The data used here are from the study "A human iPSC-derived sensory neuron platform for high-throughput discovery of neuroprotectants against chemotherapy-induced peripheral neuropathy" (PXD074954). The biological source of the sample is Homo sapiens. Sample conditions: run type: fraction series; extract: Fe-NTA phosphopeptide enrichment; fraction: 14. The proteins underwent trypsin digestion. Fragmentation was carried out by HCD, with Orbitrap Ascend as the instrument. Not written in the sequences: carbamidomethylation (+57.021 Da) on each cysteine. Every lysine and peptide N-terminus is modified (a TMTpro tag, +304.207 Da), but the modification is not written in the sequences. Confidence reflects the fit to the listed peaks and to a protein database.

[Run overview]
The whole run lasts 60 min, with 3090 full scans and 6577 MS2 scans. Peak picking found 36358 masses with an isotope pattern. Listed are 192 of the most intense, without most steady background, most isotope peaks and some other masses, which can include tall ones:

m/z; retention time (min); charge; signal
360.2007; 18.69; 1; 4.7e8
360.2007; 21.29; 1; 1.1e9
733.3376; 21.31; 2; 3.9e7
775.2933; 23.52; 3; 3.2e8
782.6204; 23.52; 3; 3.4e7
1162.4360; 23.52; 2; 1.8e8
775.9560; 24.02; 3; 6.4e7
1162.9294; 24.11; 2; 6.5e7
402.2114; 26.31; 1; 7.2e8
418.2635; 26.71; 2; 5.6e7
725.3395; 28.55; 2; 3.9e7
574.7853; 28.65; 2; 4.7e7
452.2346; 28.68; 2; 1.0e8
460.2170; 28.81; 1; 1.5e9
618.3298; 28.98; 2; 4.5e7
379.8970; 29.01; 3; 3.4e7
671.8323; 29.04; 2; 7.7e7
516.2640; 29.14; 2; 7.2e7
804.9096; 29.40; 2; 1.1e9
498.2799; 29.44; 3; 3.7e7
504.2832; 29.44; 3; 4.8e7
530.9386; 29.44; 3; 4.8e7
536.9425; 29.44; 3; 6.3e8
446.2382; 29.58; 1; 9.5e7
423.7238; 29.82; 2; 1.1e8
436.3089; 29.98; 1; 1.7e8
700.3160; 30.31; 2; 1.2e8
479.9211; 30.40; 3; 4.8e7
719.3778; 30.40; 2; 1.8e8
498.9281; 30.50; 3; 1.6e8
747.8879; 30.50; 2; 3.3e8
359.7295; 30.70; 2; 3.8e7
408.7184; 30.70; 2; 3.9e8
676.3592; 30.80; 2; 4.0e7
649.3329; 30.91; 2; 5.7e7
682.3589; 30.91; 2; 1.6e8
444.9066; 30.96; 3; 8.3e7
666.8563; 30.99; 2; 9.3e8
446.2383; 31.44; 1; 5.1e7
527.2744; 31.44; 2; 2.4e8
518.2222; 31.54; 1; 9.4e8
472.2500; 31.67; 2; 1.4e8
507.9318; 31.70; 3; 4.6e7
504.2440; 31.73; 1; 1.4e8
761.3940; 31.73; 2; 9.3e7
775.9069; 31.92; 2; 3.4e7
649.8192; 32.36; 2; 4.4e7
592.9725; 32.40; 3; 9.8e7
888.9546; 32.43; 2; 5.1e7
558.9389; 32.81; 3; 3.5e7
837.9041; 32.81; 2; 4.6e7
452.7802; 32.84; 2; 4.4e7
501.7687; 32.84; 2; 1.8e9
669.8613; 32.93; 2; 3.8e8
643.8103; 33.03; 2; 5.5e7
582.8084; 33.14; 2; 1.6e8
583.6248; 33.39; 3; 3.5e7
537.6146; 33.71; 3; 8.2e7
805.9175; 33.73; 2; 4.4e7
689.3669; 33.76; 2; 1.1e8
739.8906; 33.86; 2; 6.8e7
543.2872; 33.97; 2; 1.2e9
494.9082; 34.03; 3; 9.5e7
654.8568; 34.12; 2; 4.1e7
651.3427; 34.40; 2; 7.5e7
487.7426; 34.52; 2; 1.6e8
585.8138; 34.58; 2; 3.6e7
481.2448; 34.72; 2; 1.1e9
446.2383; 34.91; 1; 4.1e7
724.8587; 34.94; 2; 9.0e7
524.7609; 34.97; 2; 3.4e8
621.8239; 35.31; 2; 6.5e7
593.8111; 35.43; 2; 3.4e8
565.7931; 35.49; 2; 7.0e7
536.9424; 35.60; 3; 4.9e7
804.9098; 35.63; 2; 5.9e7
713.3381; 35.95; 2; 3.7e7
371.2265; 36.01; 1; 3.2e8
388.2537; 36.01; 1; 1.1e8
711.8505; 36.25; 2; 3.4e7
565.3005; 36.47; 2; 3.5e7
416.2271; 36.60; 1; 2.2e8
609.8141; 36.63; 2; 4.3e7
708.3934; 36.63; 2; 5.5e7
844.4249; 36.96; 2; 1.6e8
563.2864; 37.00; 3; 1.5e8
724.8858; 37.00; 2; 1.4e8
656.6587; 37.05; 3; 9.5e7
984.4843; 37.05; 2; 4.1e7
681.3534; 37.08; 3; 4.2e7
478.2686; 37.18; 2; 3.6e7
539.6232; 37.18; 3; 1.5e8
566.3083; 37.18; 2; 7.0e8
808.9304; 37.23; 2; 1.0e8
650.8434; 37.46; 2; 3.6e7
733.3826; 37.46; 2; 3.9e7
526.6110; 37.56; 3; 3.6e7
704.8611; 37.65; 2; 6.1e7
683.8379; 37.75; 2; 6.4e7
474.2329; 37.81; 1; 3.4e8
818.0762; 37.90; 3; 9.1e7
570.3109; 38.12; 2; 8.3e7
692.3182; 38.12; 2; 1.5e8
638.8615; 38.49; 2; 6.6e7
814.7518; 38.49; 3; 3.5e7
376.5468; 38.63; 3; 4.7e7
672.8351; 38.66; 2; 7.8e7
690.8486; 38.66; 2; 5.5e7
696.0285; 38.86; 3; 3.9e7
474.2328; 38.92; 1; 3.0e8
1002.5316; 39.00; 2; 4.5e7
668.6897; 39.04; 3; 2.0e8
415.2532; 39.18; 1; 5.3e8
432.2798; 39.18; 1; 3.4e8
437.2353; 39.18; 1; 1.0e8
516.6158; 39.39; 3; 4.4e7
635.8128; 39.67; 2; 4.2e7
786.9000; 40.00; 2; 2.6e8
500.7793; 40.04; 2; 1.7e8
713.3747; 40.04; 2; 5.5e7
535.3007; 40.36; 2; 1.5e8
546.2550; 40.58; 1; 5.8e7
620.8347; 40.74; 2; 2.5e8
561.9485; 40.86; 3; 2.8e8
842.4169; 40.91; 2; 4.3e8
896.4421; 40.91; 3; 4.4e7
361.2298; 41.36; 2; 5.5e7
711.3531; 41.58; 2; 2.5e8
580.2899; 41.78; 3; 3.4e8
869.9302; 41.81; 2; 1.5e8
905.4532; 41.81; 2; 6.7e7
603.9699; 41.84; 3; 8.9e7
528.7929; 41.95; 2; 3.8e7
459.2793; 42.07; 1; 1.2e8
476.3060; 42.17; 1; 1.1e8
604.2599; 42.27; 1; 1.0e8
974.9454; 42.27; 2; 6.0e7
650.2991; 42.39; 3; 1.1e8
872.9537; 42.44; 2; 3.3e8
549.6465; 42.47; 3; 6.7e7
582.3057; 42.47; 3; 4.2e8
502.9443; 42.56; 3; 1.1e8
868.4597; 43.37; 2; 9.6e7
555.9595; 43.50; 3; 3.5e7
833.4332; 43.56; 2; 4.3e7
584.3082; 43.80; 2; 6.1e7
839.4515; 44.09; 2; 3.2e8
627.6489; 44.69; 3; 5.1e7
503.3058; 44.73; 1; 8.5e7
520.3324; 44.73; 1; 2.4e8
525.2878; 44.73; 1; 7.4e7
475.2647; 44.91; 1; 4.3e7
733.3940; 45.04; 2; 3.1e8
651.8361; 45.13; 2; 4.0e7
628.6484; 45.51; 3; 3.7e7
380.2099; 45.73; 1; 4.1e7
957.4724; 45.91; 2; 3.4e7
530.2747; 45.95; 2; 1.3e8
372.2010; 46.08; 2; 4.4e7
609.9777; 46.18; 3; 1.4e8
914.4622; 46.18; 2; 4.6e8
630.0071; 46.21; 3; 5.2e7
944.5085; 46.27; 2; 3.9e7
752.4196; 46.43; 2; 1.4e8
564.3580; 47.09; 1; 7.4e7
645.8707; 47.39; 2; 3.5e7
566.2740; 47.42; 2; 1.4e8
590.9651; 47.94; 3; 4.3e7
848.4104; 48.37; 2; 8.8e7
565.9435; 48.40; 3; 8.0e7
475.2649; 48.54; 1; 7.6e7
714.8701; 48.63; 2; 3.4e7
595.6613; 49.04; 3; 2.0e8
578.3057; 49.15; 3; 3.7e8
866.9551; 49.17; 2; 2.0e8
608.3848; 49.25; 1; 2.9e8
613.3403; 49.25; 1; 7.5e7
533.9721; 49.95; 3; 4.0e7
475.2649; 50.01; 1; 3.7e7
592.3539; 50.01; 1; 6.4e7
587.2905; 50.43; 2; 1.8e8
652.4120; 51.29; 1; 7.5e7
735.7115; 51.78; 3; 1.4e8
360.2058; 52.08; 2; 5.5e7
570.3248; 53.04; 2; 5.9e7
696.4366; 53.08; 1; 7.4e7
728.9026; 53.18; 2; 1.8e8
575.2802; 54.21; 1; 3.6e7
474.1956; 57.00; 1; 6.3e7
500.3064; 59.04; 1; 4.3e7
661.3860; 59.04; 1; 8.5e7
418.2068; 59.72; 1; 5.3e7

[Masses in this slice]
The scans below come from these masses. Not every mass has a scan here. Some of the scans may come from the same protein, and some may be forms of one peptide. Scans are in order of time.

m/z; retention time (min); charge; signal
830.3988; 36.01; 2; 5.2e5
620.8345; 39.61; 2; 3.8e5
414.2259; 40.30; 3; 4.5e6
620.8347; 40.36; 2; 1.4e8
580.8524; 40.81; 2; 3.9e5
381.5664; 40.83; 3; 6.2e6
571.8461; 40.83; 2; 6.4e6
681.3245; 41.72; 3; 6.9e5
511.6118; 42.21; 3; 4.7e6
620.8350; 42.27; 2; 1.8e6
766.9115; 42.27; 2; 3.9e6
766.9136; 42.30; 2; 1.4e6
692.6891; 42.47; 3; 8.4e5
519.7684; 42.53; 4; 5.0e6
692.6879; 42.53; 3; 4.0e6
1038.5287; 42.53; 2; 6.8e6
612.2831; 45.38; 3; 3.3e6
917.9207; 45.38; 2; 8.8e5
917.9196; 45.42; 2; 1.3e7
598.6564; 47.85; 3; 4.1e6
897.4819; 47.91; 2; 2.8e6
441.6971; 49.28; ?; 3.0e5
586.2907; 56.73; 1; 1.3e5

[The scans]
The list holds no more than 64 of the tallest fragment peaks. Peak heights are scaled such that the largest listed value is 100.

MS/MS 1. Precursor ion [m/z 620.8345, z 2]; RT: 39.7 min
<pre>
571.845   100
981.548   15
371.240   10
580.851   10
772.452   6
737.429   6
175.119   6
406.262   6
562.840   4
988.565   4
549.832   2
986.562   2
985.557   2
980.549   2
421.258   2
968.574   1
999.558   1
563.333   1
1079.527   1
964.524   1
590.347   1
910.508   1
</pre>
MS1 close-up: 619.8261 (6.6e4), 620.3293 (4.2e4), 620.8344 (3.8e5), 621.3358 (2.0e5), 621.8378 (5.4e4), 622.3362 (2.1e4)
Candidate peptides:
1) TPSIS[Phospho]PVR | 98%
Peak identities:
175.119	y(1)
371.240	y(3)
406.262	b(1)
571.845	p-H3PO4²⁺
590.347	b(3)
737.429	y(7)-H3PO4
772.452	b(5)-H3PO4
968.574	b(7)-H3PO4

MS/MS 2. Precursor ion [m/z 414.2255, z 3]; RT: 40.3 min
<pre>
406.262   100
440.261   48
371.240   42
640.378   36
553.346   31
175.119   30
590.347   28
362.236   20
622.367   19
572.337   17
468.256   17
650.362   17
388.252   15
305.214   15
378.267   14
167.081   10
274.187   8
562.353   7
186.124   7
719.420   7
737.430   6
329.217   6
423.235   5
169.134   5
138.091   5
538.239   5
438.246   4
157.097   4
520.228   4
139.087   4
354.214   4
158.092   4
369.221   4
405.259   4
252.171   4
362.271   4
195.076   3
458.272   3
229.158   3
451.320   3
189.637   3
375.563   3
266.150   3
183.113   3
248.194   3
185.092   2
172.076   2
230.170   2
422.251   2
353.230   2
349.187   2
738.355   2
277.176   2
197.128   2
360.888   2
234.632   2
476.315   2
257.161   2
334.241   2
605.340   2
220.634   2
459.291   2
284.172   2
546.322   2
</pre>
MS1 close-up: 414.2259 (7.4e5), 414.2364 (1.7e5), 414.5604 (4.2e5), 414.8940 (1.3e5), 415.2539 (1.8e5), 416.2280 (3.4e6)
The same neutral mass as scan 1, in a different charge state. The peaks in common include scan 1's b(1), b(3), y(1) and y(3).
Candidate peptides:
1) TPSIS[Phospho]PVR | 99%
Peak identities:
157.097	internal PS-CO
158.092	y(1)-NH3
167.081	internal PS-H2O
169.134	internal PV-CO
175.119	y(1)
185.092	internal PS
186.124	y(3)²⁺
197.128	internal PV
220.634	y(4)-H3PO4²⁺
257.161	y(2)-NH3
274.187	y(2)
277.176	y(5)-H3PO4²⁺
305.214	whole tag
353.230	y(3)-H2O
354.214	y(3)-NH3
369.221	y(7)-H3PO4²⁺
371.240	y(3)
378.267	a(1)
406.262	b(1)
440.261	y(4)-H3PO4
520.228	y(4)-H2O
538.239	y(4)
553.346	y(5)-H3PO4
562.353	a(3)
572.337	b(3)-H2O
590.347	b(3)
640.378	y(6)-H3PO4
737.430	y(7)-H3PO4
738.355	y(6)

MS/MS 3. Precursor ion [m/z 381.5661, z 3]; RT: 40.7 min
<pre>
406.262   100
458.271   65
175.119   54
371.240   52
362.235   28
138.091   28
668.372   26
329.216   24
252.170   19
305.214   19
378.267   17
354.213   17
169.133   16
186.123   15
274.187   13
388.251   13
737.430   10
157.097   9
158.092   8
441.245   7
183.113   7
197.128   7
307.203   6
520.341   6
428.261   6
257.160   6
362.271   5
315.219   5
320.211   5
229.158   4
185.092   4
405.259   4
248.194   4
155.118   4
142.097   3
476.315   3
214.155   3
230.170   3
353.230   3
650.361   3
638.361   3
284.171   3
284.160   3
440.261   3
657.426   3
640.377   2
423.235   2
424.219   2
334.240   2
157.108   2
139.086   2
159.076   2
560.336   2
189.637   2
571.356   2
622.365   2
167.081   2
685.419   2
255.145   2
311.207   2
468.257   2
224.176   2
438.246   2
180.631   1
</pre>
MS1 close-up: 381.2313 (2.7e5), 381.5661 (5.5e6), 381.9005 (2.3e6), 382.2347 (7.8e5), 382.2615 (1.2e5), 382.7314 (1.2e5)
Compared with scan 1, this peptide measures about 97.98 Da lighter. Recurring here: that scan's b(1), y(1) and y(3).
Candidate peptides:
1) TPS[Dehydrated]ISPVR | 90%
Peak identities:
139.086	internal PS[Dehydrated]-CO
155.118	internal S[Dehydrated]I-CO
157.097	internal SP-CO
157.108	y(1)-H2O
158.092	y(1)-NH3
167.081	internal PS[Dehydrated]
169.133	internal PV-CO
175.119	y(1)
183.113	internal S[Dehydrated]I
185.092	internal SP
186.123	y(3)²⁺
197.128	internal PV
257.160	y(2)-NH3
274.187	y(2)
284.160	internal SPV
305.214	whole tag
353.230	y(3)-H2O
354.213	y(3)-NH3
371.240	y(3)
378.267	a(1)
406.262	b(1)
440.261	y(4)-H2O
441.245	y(4)-NH3
458.271	y(4)
571.356	y(5)
622.365	y(6)-H2O
640.377	y(6)
657.426	a(4)
685.419	b(4)
737.430	y(7)

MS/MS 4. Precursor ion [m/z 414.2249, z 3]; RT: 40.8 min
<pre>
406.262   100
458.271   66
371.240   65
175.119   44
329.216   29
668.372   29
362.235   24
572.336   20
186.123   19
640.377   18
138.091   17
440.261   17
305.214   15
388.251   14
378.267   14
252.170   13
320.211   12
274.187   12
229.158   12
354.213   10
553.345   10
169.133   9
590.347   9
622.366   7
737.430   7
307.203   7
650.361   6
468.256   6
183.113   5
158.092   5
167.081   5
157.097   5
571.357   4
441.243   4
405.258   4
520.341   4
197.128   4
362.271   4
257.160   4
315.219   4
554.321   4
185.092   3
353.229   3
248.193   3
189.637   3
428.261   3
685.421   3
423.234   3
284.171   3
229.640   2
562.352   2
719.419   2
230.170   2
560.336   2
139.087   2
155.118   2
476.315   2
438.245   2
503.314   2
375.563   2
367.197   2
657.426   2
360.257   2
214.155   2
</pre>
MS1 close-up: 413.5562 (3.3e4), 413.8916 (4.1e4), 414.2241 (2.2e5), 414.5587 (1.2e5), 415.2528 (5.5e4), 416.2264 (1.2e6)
The same neutral mass as scan 1, at another charge. A modification may sit on another residue here, which would move the fragments between the two sites. The peaks in common include that scan's b(1), y(1) and y(3).
Candidate peptides:
1) TPS[Phospho]ISPVR | 98%
Peak identities:
157.097	internal SP-CO
158.092	y(1)-NH3
167.081	internal SP-H2O
169.133	internal PV-CO
175.119	y(1)
185.092	internal SP
186.123	y(3)²⁺
197.128	internal PV
229.640	y(4)²⁺
257.160	y(2)-NH3
274.187	y(2)
305.214	whole tag
353.229	y(3)-H2O
354.213	y(3)-NH3
371.240	y(3)
378.267	a(1)
406.262	b(1)
440.261	y(4)-H2O
441.243	y(4)-NH3
458.271	y(4)
503.314	b(2)
553.345	y(5)-H2O
571.357	y(5)
572.336	b(3)-H3PO4
640.377	y(6)-H3PO4
685.421	b(4)-H3PO4
737.430	y(7)-H3PO4

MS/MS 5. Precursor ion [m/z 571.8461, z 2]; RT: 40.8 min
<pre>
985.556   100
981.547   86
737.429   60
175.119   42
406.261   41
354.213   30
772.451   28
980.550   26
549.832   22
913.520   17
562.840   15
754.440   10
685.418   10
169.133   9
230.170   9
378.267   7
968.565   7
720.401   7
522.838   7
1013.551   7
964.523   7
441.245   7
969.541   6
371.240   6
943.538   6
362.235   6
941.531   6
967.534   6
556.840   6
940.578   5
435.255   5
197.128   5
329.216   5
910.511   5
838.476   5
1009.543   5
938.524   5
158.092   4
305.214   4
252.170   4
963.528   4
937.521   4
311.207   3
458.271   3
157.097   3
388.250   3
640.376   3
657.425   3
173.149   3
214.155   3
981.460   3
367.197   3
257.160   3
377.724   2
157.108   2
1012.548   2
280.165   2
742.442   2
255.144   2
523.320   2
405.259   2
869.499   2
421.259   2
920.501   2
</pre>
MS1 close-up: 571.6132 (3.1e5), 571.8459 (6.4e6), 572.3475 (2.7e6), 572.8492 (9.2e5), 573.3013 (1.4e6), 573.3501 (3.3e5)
Same neutral mass as scan 3, at another charge and at about the same time. Shared peaks include that scan's b(1), b(4), y(1), y(3), y(4), y(6) and y(7).
Candidate peptides:
1) TPS[Dehydrated]ISPVR | 85%
Peak identities:
157.108	y(1)-H2O
158.092	y(1)-NH3
169.133	internal PV-CO
175.119	y(1)
197.128	internal PV
257.160	y(2)-NH3
280.165	internal PS[Dehydrated]I
305.214	whole tag
354.213	y(3)-NH3
367.197	internal PS[Dehydrated]IS
371.240	y(3)
378.267	a(1)
406.261	b(1)
441.245	y(4)-NH3
458.271	y(4)
562.840	p-H2O²⁺
640.376	y(6)
657.425	a(4)
685.418	b(4)
720.401	y(7)-NH3
737.429	y(7)
754.440	b(5)-H2O
772.451	b(5)
869.499	b(6)
940.578	a(7)
968.565	b(7)

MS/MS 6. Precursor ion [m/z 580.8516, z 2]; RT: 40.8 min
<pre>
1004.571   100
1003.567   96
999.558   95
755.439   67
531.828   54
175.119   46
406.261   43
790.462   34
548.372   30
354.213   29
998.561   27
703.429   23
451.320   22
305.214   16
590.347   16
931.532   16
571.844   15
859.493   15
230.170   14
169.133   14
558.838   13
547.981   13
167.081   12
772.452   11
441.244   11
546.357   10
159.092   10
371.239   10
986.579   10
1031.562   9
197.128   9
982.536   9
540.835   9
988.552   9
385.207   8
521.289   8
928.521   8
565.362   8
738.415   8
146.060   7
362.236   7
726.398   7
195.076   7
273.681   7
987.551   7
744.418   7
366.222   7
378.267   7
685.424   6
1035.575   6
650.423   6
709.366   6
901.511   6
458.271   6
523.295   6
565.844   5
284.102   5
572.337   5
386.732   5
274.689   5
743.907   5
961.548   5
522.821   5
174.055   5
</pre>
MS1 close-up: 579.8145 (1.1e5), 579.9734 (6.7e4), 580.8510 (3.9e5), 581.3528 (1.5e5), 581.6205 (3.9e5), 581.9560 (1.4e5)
Compared with scan 5, the neutral mass is about 18.01 Da heavier. Recurring here: scan 5's b(1), y(1), y(3) and y(4). Shifted by that mass: that scan's b(4) to 703.429, b(5) to 790.462, b(7) to 986.579, y(7) to 755.439.
Candidate peptides:
1) TPSISPVR | 65%
Peak identities:
175.119	y(1)
305.214	whole tag
354.213	y(3)-NH3
371.239	y(3)
378.267	a(1)
385.207	internal PSIS
406.261	b(1)
441.244	y(4)-NH3
458.271	y(4)
571.844	p-H2O²⁺
572.337	p-NH3²⁺
590.347	b(3)
685.424	b(4)-H2O
703.429	b(4)
738.415	y(7)-NH3
755.439	y(7)
772.452	b(5)-H2O
790.462	b(5)
986.579	b(7)

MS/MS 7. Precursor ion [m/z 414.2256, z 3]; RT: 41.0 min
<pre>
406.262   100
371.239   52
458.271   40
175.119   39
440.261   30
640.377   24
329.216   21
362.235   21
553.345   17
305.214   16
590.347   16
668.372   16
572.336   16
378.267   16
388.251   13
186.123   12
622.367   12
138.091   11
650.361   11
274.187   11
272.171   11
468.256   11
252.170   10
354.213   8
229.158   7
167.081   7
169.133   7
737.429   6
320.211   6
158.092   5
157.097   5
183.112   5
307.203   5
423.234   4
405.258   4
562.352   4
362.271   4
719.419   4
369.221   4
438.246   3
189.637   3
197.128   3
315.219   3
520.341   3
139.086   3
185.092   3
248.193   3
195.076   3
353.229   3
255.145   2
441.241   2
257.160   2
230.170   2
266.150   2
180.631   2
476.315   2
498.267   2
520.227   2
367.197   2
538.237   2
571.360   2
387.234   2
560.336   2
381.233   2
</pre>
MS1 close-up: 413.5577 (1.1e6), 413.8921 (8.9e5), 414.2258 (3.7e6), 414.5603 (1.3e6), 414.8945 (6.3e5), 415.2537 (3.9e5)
The same precursor as scan 2. Shared peaks include that scan's b(1), b(3), y(1), y(2), y(3), y(3)²⁺ and y(4).
Candidate peptides:
1) TPSIS[Phospho]PVR | 98%
Peak identities:
157.097	internal PS-CO
158.092	y(1)-NH3
167.081	internal PS-H2O
169.133	internal PV-CO
175.119	y(1)
185.092	internal PS
186.123	y(3)²⁺
197.128	internal PV
257.160	y(2)-NH3
274.187	y(2)
305.214	whole tag
353.229	y(3)-H2O
354.213	y(3)-NH3
369.221	y(7)-H3PO4²⁺
371.239	y(3)
378.267	a(1)
406.262	b(1)
440.261	y(4)-H3PO4
520.227	y(4)-H2O
538.237	y(4)
553.345	y(5)-H3PO4
562.352	a(3)
572.336	b(3)-H2O
590.347	b(3)
640.377	y(6)-H3PO4
737.429	y(7)-H3PO4

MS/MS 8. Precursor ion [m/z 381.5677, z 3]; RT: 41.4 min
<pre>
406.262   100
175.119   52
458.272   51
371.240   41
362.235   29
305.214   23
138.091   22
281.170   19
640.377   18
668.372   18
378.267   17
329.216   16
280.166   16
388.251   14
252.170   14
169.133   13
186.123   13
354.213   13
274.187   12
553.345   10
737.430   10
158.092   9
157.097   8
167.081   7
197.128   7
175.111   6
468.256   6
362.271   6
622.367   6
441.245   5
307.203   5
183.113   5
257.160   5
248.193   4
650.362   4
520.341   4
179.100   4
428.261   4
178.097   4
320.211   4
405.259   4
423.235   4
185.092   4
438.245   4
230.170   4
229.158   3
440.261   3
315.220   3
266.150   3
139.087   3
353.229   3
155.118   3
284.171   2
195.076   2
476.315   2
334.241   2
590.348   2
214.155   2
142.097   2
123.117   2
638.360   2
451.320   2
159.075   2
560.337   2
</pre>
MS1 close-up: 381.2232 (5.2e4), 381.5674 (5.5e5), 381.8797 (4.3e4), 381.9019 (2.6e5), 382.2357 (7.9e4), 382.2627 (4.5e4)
Candidate peptides:
1) TPS[Dehydrated]ISPVR | 25%
2) TPSIS[Dehydrated]PVR | 20%
Same sequence; the site is what is uncertain.
Peak identities (first sequence):
139.087	internal PS[Dehydrated]-CO
155.118	internal S[Dehydrated]I-CO
157.097	internal SP-CO
158.092	y(1)-NH3
167.081	internal PS[Dehydrated]
169.133	internal PV-CO
175.119	y(1)
183.113	internal S[Dehydrated]I
185.092	internal SP
186.123	y(3)²⁺
197.128	internal PV
257.160	y(2)-NH3
274.187	y(2)
280.166	internal PS[Dehydrated]I
305.214	whole tag
353.229	y(3)-H2O
354.213	y(3)-NH3
371.240	y(3)
378.267	a(1)
406.262	b(1)
440.261	y(4)-H2O
441.245	y(4)-NH3
458.272	y(4)
553.345	y(5)-H2O
622.367	y(6)-H2O
640.377	y(6)
737.430	y(7)

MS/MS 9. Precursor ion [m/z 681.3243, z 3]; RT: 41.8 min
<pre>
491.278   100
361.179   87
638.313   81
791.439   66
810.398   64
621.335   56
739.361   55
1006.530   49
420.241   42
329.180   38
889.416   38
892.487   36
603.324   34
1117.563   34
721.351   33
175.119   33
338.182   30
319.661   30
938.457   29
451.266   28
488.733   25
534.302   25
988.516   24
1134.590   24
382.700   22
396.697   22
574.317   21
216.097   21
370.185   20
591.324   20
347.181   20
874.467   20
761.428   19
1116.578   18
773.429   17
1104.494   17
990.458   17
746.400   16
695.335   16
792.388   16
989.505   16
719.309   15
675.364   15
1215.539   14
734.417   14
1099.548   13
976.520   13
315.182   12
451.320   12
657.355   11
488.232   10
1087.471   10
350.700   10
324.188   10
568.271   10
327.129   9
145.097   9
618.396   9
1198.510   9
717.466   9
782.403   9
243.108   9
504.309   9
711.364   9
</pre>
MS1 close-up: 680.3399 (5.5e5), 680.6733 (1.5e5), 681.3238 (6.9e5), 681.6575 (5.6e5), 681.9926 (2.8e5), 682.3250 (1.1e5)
Candidate peptides:
1) DAM[Oxidation]TAQNTGIST[Phospho]LYR | 95%
2) DAM[Oxidation]TAQNTGIS[Phospho]TLYR | 5%
Same sequence; the site is what is uncertain.
Peak identities (first sequence):
175.119	y(1)
216.097	internal NT
243.108	internal QN
338.182	y(2)
420.241	b(1)
451.266	y(3)
491.278	b(2)
534.302	y(4)-H3PO4
574.317	b(3)-CH4SO
621.335	y(5)-H3PO4
638.313	b(3)
675.364	b(4)-CH4SO
711.364	a(4)
719.309	y(5)
721.351	b(4)-H2O
734.417	y(6)-H3PO4
739.361	b(4)
746.400	b(5)-CH4SO
782.403	a(5)
791.439	y(7)-H3PO4
792.388	b(5)-H2O
810.398	b(5)
889.416	y(7)
892.487	y(8)-H3PO4
938.457	b(6)
990.458	y(8)
1006.530	y(9)-H3PO4
1134.590	y(10)-H3PO4
1215.539	y(10)-NH3

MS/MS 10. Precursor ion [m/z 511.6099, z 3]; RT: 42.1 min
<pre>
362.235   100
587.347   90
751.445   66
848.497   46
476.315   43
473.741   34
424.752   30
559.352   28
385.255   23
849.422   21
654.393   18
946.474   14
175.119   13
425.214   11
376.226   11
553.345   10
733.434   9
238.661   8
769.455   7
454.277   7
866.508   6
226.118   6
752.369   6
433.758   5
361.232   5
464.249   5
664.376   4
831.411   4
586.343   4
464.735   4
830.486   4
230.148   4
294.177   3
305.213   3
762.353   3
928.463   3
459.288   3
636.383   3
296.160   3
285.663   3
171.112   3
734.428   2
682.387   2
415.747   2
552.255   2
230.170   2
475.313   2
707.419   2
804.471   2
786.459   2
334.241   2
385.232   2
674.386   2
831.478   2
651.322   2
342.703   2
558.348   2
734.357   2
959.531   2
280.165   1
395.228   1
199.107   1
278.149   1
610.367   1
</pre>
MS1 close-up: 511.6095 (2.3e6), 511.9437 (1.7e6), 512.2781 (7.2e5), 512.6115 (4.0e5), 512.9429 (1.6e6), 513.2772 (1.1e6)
Candidate peptides:
1) GPQPPTVS[Phospho]PIR | 99%
Peak identities:
171.112	internal PT-CO
175.119	y(1)
199.107	internal PT
226.118	internal PQ
278.149	internal PPT-H2O
296.160	internal PPT
305.213	whole tag
334.241	a(1)
362.235	b(1)
376.226	y(7)-H3PO4²⁺
385.255	y(3)
395.228	internal PPTV
424.752	y(8)-H3PO4²⁺
425.214	y(7)²⁺
454.277	y(4)-H3PO4
459.288	b(2)
464.735	y(8)-H2O²⁺
473.741	y(8)²⁺
552.255	y(4)
553.345	y(5)-H3PO4
559.352	a(3)
587.347	b(3)
651.322	y(5)
654.393	y(6)-H3PO4
734.357	y(6)-H2O
751.445	y(7)-H3PO4
752.369	y(6)
831.411	y(7)-H2O
848.497	y(8)-H3PO4
849.422	y(7)
928.463	y(8)-H2O
946.474	y(8)

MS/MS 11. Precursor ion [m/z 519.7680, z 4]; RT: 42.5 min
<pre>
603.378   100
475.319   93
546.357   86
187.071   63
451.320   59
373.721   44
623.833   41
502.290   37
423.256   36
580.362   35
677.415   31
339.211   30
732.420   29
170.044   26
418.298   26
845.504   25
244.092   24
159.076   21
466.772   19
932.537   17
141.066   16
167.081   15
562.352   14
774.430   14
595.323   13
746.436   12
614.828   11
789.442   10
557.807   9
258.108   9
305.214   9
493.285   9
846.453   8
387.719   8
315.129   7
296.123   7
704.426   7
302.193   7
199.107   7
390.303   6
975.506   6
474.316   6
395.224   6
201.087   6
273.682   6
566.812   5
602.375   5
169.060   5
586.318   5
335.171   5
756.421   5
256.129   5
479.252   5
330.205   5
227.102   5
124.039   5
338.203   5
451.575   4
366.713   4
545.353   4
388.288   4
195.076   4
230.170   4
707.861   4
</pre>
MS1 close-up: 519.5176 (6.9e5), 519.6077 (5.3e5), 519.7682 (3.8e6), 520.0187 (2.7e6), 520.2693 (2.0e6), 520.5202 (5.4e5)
Candidate peptides:
1) LGAGEGGEASVS[Phospho]PEK | 99%
Peak identities:
141.066	internal AS-H2O
159.076	internal AS
169.060	internal GE-H2O
187.071	internal GE
199.107	internal PE-CO
201.087	internal EA
227.102	internal PE
244.092	internal GEG
258.108	internal AGE
305.214	whole tag
315.129	internal GAGE
330.205	y(3)-H2O²⁺
339.211	y(3)²⁺
373.721	y(4)-H3PO4²⁺
390.303	a(1)
418.298	b(1)
423.256	y(5)-H3PO4²⁺
451.320	y(1)
466.772	y(6)-H3PO4²⁺
475.319	b(2)
502.290	y(7)-H3PO4²⁺
546.357	b(3)
562.352	y(2)-H2O
566.812	y(8)-H3PO4²⁺
580.362	y(2)
595.323	y(9)-H3PO4²⁺
603.378	b(4)
623.833	y(10)-H3PO4²⁺
677.415	y(3)
704.426	a(5)
732.420	b(5)
746.436	y(4)-H3PO4
789.442	b(6)
845.504	y(5)-H3PO4
932.537	y(6)-H3PO4
975.506	b(8)

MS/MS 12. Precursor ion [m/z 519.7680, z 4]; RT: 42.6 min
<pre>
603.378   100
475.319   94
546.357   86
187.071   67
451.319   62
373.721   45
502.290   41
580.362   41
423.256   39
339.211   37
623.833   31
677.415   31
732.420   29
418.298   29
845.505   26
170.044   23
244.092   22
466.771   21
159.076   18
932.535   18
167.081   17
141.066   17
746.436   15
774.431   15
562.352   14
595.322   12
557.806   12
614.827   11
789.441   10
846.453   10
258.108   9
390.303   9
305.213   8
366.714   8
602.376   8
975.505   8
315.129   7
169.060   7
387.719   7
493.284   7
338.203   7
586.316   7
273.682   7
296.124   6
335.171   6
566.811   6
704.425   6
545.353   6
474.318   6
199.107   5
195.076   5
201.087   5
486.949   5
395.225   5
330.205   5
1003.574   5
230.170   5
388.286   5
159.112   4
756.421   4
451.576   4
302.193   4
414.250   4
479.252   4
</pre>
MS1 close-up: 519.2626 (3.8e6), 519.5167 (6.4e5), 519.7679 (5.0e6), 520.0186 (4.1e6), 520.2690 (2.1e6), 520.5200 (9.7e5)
Same precursor as scan 11 and at about the same time. The peaks in common include scan 11's b(4), b(5), b(6), b(8), y(1), y(2), y(3) and y(3)²⁺.
Candidate peptides:
1) LGAGEGGEASVS[Phospho]PEK | 99%
Peak identities:
141.066	internal AS-H2O
159.076	internal AS
169.060	internal GE-H2O
187.071	internal GE
201.087	internal EA
244.092	internal GEG
258.108	internal AGE
305.213	whole tag
315.129	internal GAGE
330.205	y(3)-H2O²⁺
339.211	y(3)²⁺
373.721	y(4)-H3PO4²⁺
390.303	a(1)
418.298	b(1)
423.256	y(5)-H3PO4²⁺
451.319	y(1)
466.771	y(6)-H3PO4²⁺
475.319	b(2)
502.290	y(7)-H3PO4²⁺
546.357	b(3)
562.352	y(2)-H2O
566.811	y(8)-H3PO4²⁺
580.362	y(2)
595.322	y(9)-H3PO4²⁺
603.378	b(4)
623.833	y(10)-H3PO4²⁺
677.415	y(3)
704.425	a(5)
732.420	b(5)
746.436	y(4)-H3PO4
789.441	b(6)
845.505	y(5)-H3PO4
932.535	y(6)-H3PO4
975.505	b(8)
1003.574	y(7)-H3PO4

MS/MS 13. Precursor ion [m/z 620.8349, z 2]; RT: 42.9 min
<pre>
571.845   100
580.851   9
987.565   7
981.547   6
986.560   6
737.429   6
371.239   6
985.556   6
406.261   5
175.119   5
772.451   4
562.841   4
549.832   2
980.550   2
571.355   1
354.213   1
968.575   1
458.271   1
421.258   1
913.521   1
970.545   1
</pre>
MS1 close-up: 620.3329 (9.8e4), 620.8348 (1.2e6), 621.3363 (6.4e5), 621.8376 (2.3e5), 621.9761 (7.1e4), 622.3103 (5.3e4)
Same neutral mass as scan 7, in a different charge state, but 2 min later. A modification may sit on another residue here, which would move the fragments between the two sites. Shared peaks include scan 7's b(1), y(1) and y(3).
Candidate peptides:
1) TPS[Phospho]ISPVR | 95%
Peak identities:
175.119	y(1)
354.213	y(3)-NH3
371.239	y(3)
406.261	b(1)
458.271	y(4)
571.355	y(5)
571.845	p-H3PO4²⁺
737.429	y(7)-H3PO4
772.451	b(5)-H3PO4
968.575	b(7)-H3PO4

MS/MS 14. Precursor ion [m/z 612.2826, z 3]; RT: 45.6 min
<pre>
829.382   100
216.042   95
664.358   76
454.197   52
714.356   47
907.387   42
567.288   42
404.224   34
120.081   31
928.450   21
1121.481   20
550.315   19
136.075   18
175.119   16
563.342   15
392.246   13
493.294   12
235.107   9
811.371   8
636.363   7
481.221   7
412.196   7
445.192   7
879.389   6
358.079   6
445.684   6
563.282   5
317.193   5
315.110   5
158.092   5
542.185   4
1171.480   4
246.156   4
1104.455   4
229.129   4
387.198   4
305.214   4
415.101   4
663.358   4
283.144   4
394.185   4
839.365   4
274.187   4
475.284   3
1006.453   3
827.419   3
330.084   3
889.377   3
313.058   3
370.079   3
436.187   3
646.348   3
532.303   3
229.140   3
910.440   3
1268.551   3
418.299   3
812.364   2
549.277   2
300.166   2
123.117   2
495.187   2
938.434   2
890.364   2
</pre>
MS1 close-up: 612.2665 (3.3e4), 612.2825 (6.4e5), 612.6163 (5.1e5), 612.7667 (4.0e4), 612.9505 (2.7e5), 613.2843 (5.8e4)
Candidate peptides:
1) STGNY[Phospho]VDFYSAAR | 99%
Peak identities:
120.081	F immonium
136.075	Y immonium
158.092	y(1)-NH3
175.119	y(1)
216.042	Y(ph) immonium
229.129	y(2)-NH3
246.156	y(2)
300.166	y(3)-NH3
305.214	whole tag
317.193	y(3)
330.084	internal NY[Phospho]-CO
358.079	internal NY[Phospho]
387.198	y(4)-NH3
392.246	b(1)
404.224	y(4)
415.101	internal GNY[Phospho]
475.284	b(2)-H2O
493.294	b(2)
532.303	b(3)-H2O
549.277	y(5)-H2O
550.315	b(3)
567.288	y(5)
636.363	a(4)
646.348	b(4)-H2O
664.358	b(4)
714.356	y(6)
811.371	y(7)-H2O
812.364	y(7)-NH3
829.382	y(7)
879.389	a(5)
889.377	b(5)-H2O
890.364	b(5)-NH3
907.387	b(5)
910.440	y(8)-H2O
928.450	y(8)
1006.453	b(6)
1104.455	b(7)-NH3
1121.481	b(7)
1171.480	y(9)
1268.551	b(8)

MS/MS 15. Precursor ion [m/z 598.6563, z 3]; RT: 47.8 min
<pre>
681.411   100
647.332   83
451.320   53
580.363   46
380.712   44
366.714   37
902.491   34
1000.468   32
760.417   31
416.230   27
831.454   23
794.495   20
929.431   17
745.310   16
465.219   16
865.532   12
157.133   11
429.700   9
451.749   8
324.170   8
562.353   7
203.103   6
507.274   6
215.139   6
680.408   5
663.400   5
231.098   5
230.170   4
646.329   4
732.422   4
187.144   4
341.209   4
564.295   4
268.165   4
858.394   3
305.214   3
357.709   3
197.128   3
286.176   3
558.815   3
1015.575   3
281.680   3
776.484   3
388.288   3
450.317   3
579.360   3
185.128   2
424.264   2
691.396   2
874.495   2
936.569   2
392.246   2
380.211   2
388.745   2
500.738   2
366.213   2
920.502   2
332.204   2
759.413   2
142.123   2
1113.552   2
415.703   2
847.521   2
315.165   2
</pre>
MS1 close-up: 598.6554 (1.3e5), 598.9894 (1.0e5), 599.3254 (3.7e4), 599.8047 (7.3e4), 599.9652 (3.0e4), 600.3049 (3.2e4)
Candidate peptides:
1) SDGT[Phospho]IAAITEK | 99%
Peak identities:
157.133	internal IA-CO
185.128	internal IA
187.144	internal IT-CO
197.128	internal IT-H2O
203.103	internal TE-CO
215.139	internal IT
231.098	internal TE
268.165	internal AIT-H2O
281.680	y(2)-H2O²⁺
286.176	internal AIT
305.214	whole tag
332.204	y(3)-H2O²⁺
341.209	y(3)²⁺
388.745	y(4)-H2O²⁺
392.246	b(1)
424.264	y(5)-H2O²⁺
451.320	y(1)
507.274	b(2)
562.353	y(2)-H2O
564.295	b(3)
580.363	y(2)
647.332	b(4)-H3PO4
663.400	y(3)-H2O
681.411	y(3)
745.310	b(4)
760.417	b(5)-H3PO4
776.484	y(4)-H2O
794.495	y(4)
831.454	b(6)-H3PO4
847.521	y(5)-H2O
858.394	b(5)
865.532	y(5)
902.491	b(7)-H3PO4
929.431	b(6)
936.569	y(6)
1000.468	b(7)
1015.575	b(8)-H3PO4
1113.552	b(8)

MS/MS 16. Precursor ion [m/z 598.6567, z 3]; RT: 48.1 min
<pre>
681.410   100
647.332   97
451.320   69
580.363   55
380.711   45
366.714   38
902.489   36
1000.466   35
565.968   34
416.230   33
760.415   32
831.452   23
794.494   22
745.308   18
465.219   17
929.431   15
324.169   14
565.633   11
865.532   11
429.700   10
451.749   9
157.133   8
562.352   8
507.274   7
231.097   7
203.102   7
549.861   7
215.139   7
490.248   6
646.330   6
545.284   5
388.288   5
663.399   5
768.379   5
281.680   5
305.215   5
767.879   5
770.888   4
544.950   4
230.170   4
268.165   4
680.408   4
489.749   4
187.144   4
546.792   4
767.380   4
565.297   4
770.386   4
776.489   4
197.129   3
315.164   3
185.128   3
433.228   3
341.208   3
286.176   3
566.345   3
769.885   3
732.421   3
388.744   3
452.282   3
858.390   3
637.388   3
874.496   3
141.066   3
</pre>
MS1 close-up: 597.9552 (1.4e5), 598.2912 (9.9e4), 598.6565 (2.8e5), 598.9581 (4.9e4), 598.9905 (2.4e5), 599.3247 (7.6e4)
The same precursor as scan 15 and at about the same time. Recurring here: that scan's b(6), b(7), y(1), y(2), y(3), y(3)²⁺, y(4) and y(5).
Candidate peptides:
1) SDGT[Phospho]IAAITEK | 95%
Peak identities:
157.133	internal IA-CO
185.128	internal IA
187.144	internal IT-CO
197.129	internal IT-H2O
203.102	internal TE-CO
215.139	internal IT
231.097	internal TE
268.165	internal AIT-H2O
281.680	y(2)-H2O²⁺
286.176	internal AIT
305.215	whole tag
341.208	y(3)²⁺
388.744	y(4)-H2O²⁺
451.320	y(1)
507.274	b(2)
562.352	y(2)-H2O
580.363	y(2)
647.332	b(4)-H3PO4
663.399	y(3)-H2O
681.410	y(3)
745.308	b(4)
760.415	b(5)-H3PO4
776.489	y(4)-H2O
794.494	y(4)
831.452	b(6)-H3PO4
858.390	b(5)
865.532	y(5)
902.489	b(7)-H3PO4
929.431	b(6)
1000.466	b(7)

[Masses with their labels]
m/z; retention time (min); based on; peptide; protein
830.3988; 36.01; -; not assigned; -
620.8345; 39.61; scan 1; TPSIS[Phospho]PVR; CTNND2
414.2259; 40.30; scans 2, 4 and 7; TPSIS[Phospho]PVR; CTNND2
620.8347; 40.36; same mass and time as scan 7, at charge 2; TPSIS[Phospho]PVR; CTNND2
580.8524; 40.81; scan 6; TPSISPVR (uncertain); CTNND2, if the peptide is right
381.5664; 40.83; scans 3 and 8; TPS[Dehydrated]ISPVR; CTNND2
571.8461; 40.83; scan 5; TPS[Dehydrated]ISPVR; CTNND2
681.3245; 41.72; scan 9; DAM[Oxidation]TAQNTGIST[Phospho]LYR (site uncertain); CTNND2
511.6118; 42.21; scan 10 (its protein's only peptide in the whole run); GPQPPTVS[Phospho]PIR; NOP2 (rests on one peptide)
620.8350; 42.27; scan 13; TPS[Phospho]ISPVR; CTNND2
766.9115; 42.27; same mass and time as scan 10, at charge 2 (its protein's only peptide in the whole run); GPQPPTVS[Phospho]PIR; NOP2 (rests on one peptide)
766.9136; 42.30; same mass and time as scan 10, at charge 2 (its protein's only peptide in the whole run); GPQPPTVS[Phospho]PIR; NOP2 (rests on one peptide)
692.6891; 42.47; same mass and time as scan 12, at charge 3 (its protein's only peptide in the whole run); LGAGEGGEASVS[Phospho]PEK; TCOF1 (rests on one peptide)
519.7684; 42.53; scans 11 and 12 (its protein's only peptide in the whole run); LGAGEGGEASVS[Phospho]PEK; TCOF1 (rests on one peptide)
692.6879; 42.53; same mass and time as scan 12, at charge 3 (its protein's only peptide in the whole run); LGAGEGGEASVS[Phospho]PEK; TCOF1 (rests on one peptide)
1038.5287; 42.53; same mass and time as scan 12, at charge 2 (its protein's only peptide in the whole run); LGAGEGGEASVS[Phospho]PEK; TCOF1 (rests on one peptide)
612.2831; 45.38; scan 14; STGNY[Phospho]VDFYSAAR; CTNND2
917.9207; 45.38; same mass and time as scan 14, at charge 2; STGNY[Phospho]VDFYSAAR; CTNND2
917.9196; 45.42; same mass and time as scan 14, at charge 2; STGNY[Phospho]VDFYSAAR; CTNND2
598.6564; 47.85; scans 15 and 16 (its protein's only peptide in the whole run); SDGT[Phospho]IAAITEK; SLC6A11 (rests on one peptide)
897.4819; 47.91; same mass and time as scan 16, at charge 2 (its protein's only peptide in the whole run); SDGT[Phospho]IAAITEK; SLC6A11 (rests on one peptide)
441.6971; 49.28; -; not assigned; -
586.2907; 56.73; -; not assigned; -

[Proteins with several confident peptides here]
- Scans 1, 2, 3, 4, 5, 7, 9, 13 and 14: 3 peptides of Catenin delta-2 (CTNND2, Q9UQB3). These scans cover residues 1056-1063, 1111-1125 and 1193-1205 of its 1225 residues. Scans 6 and 8 may belong here too.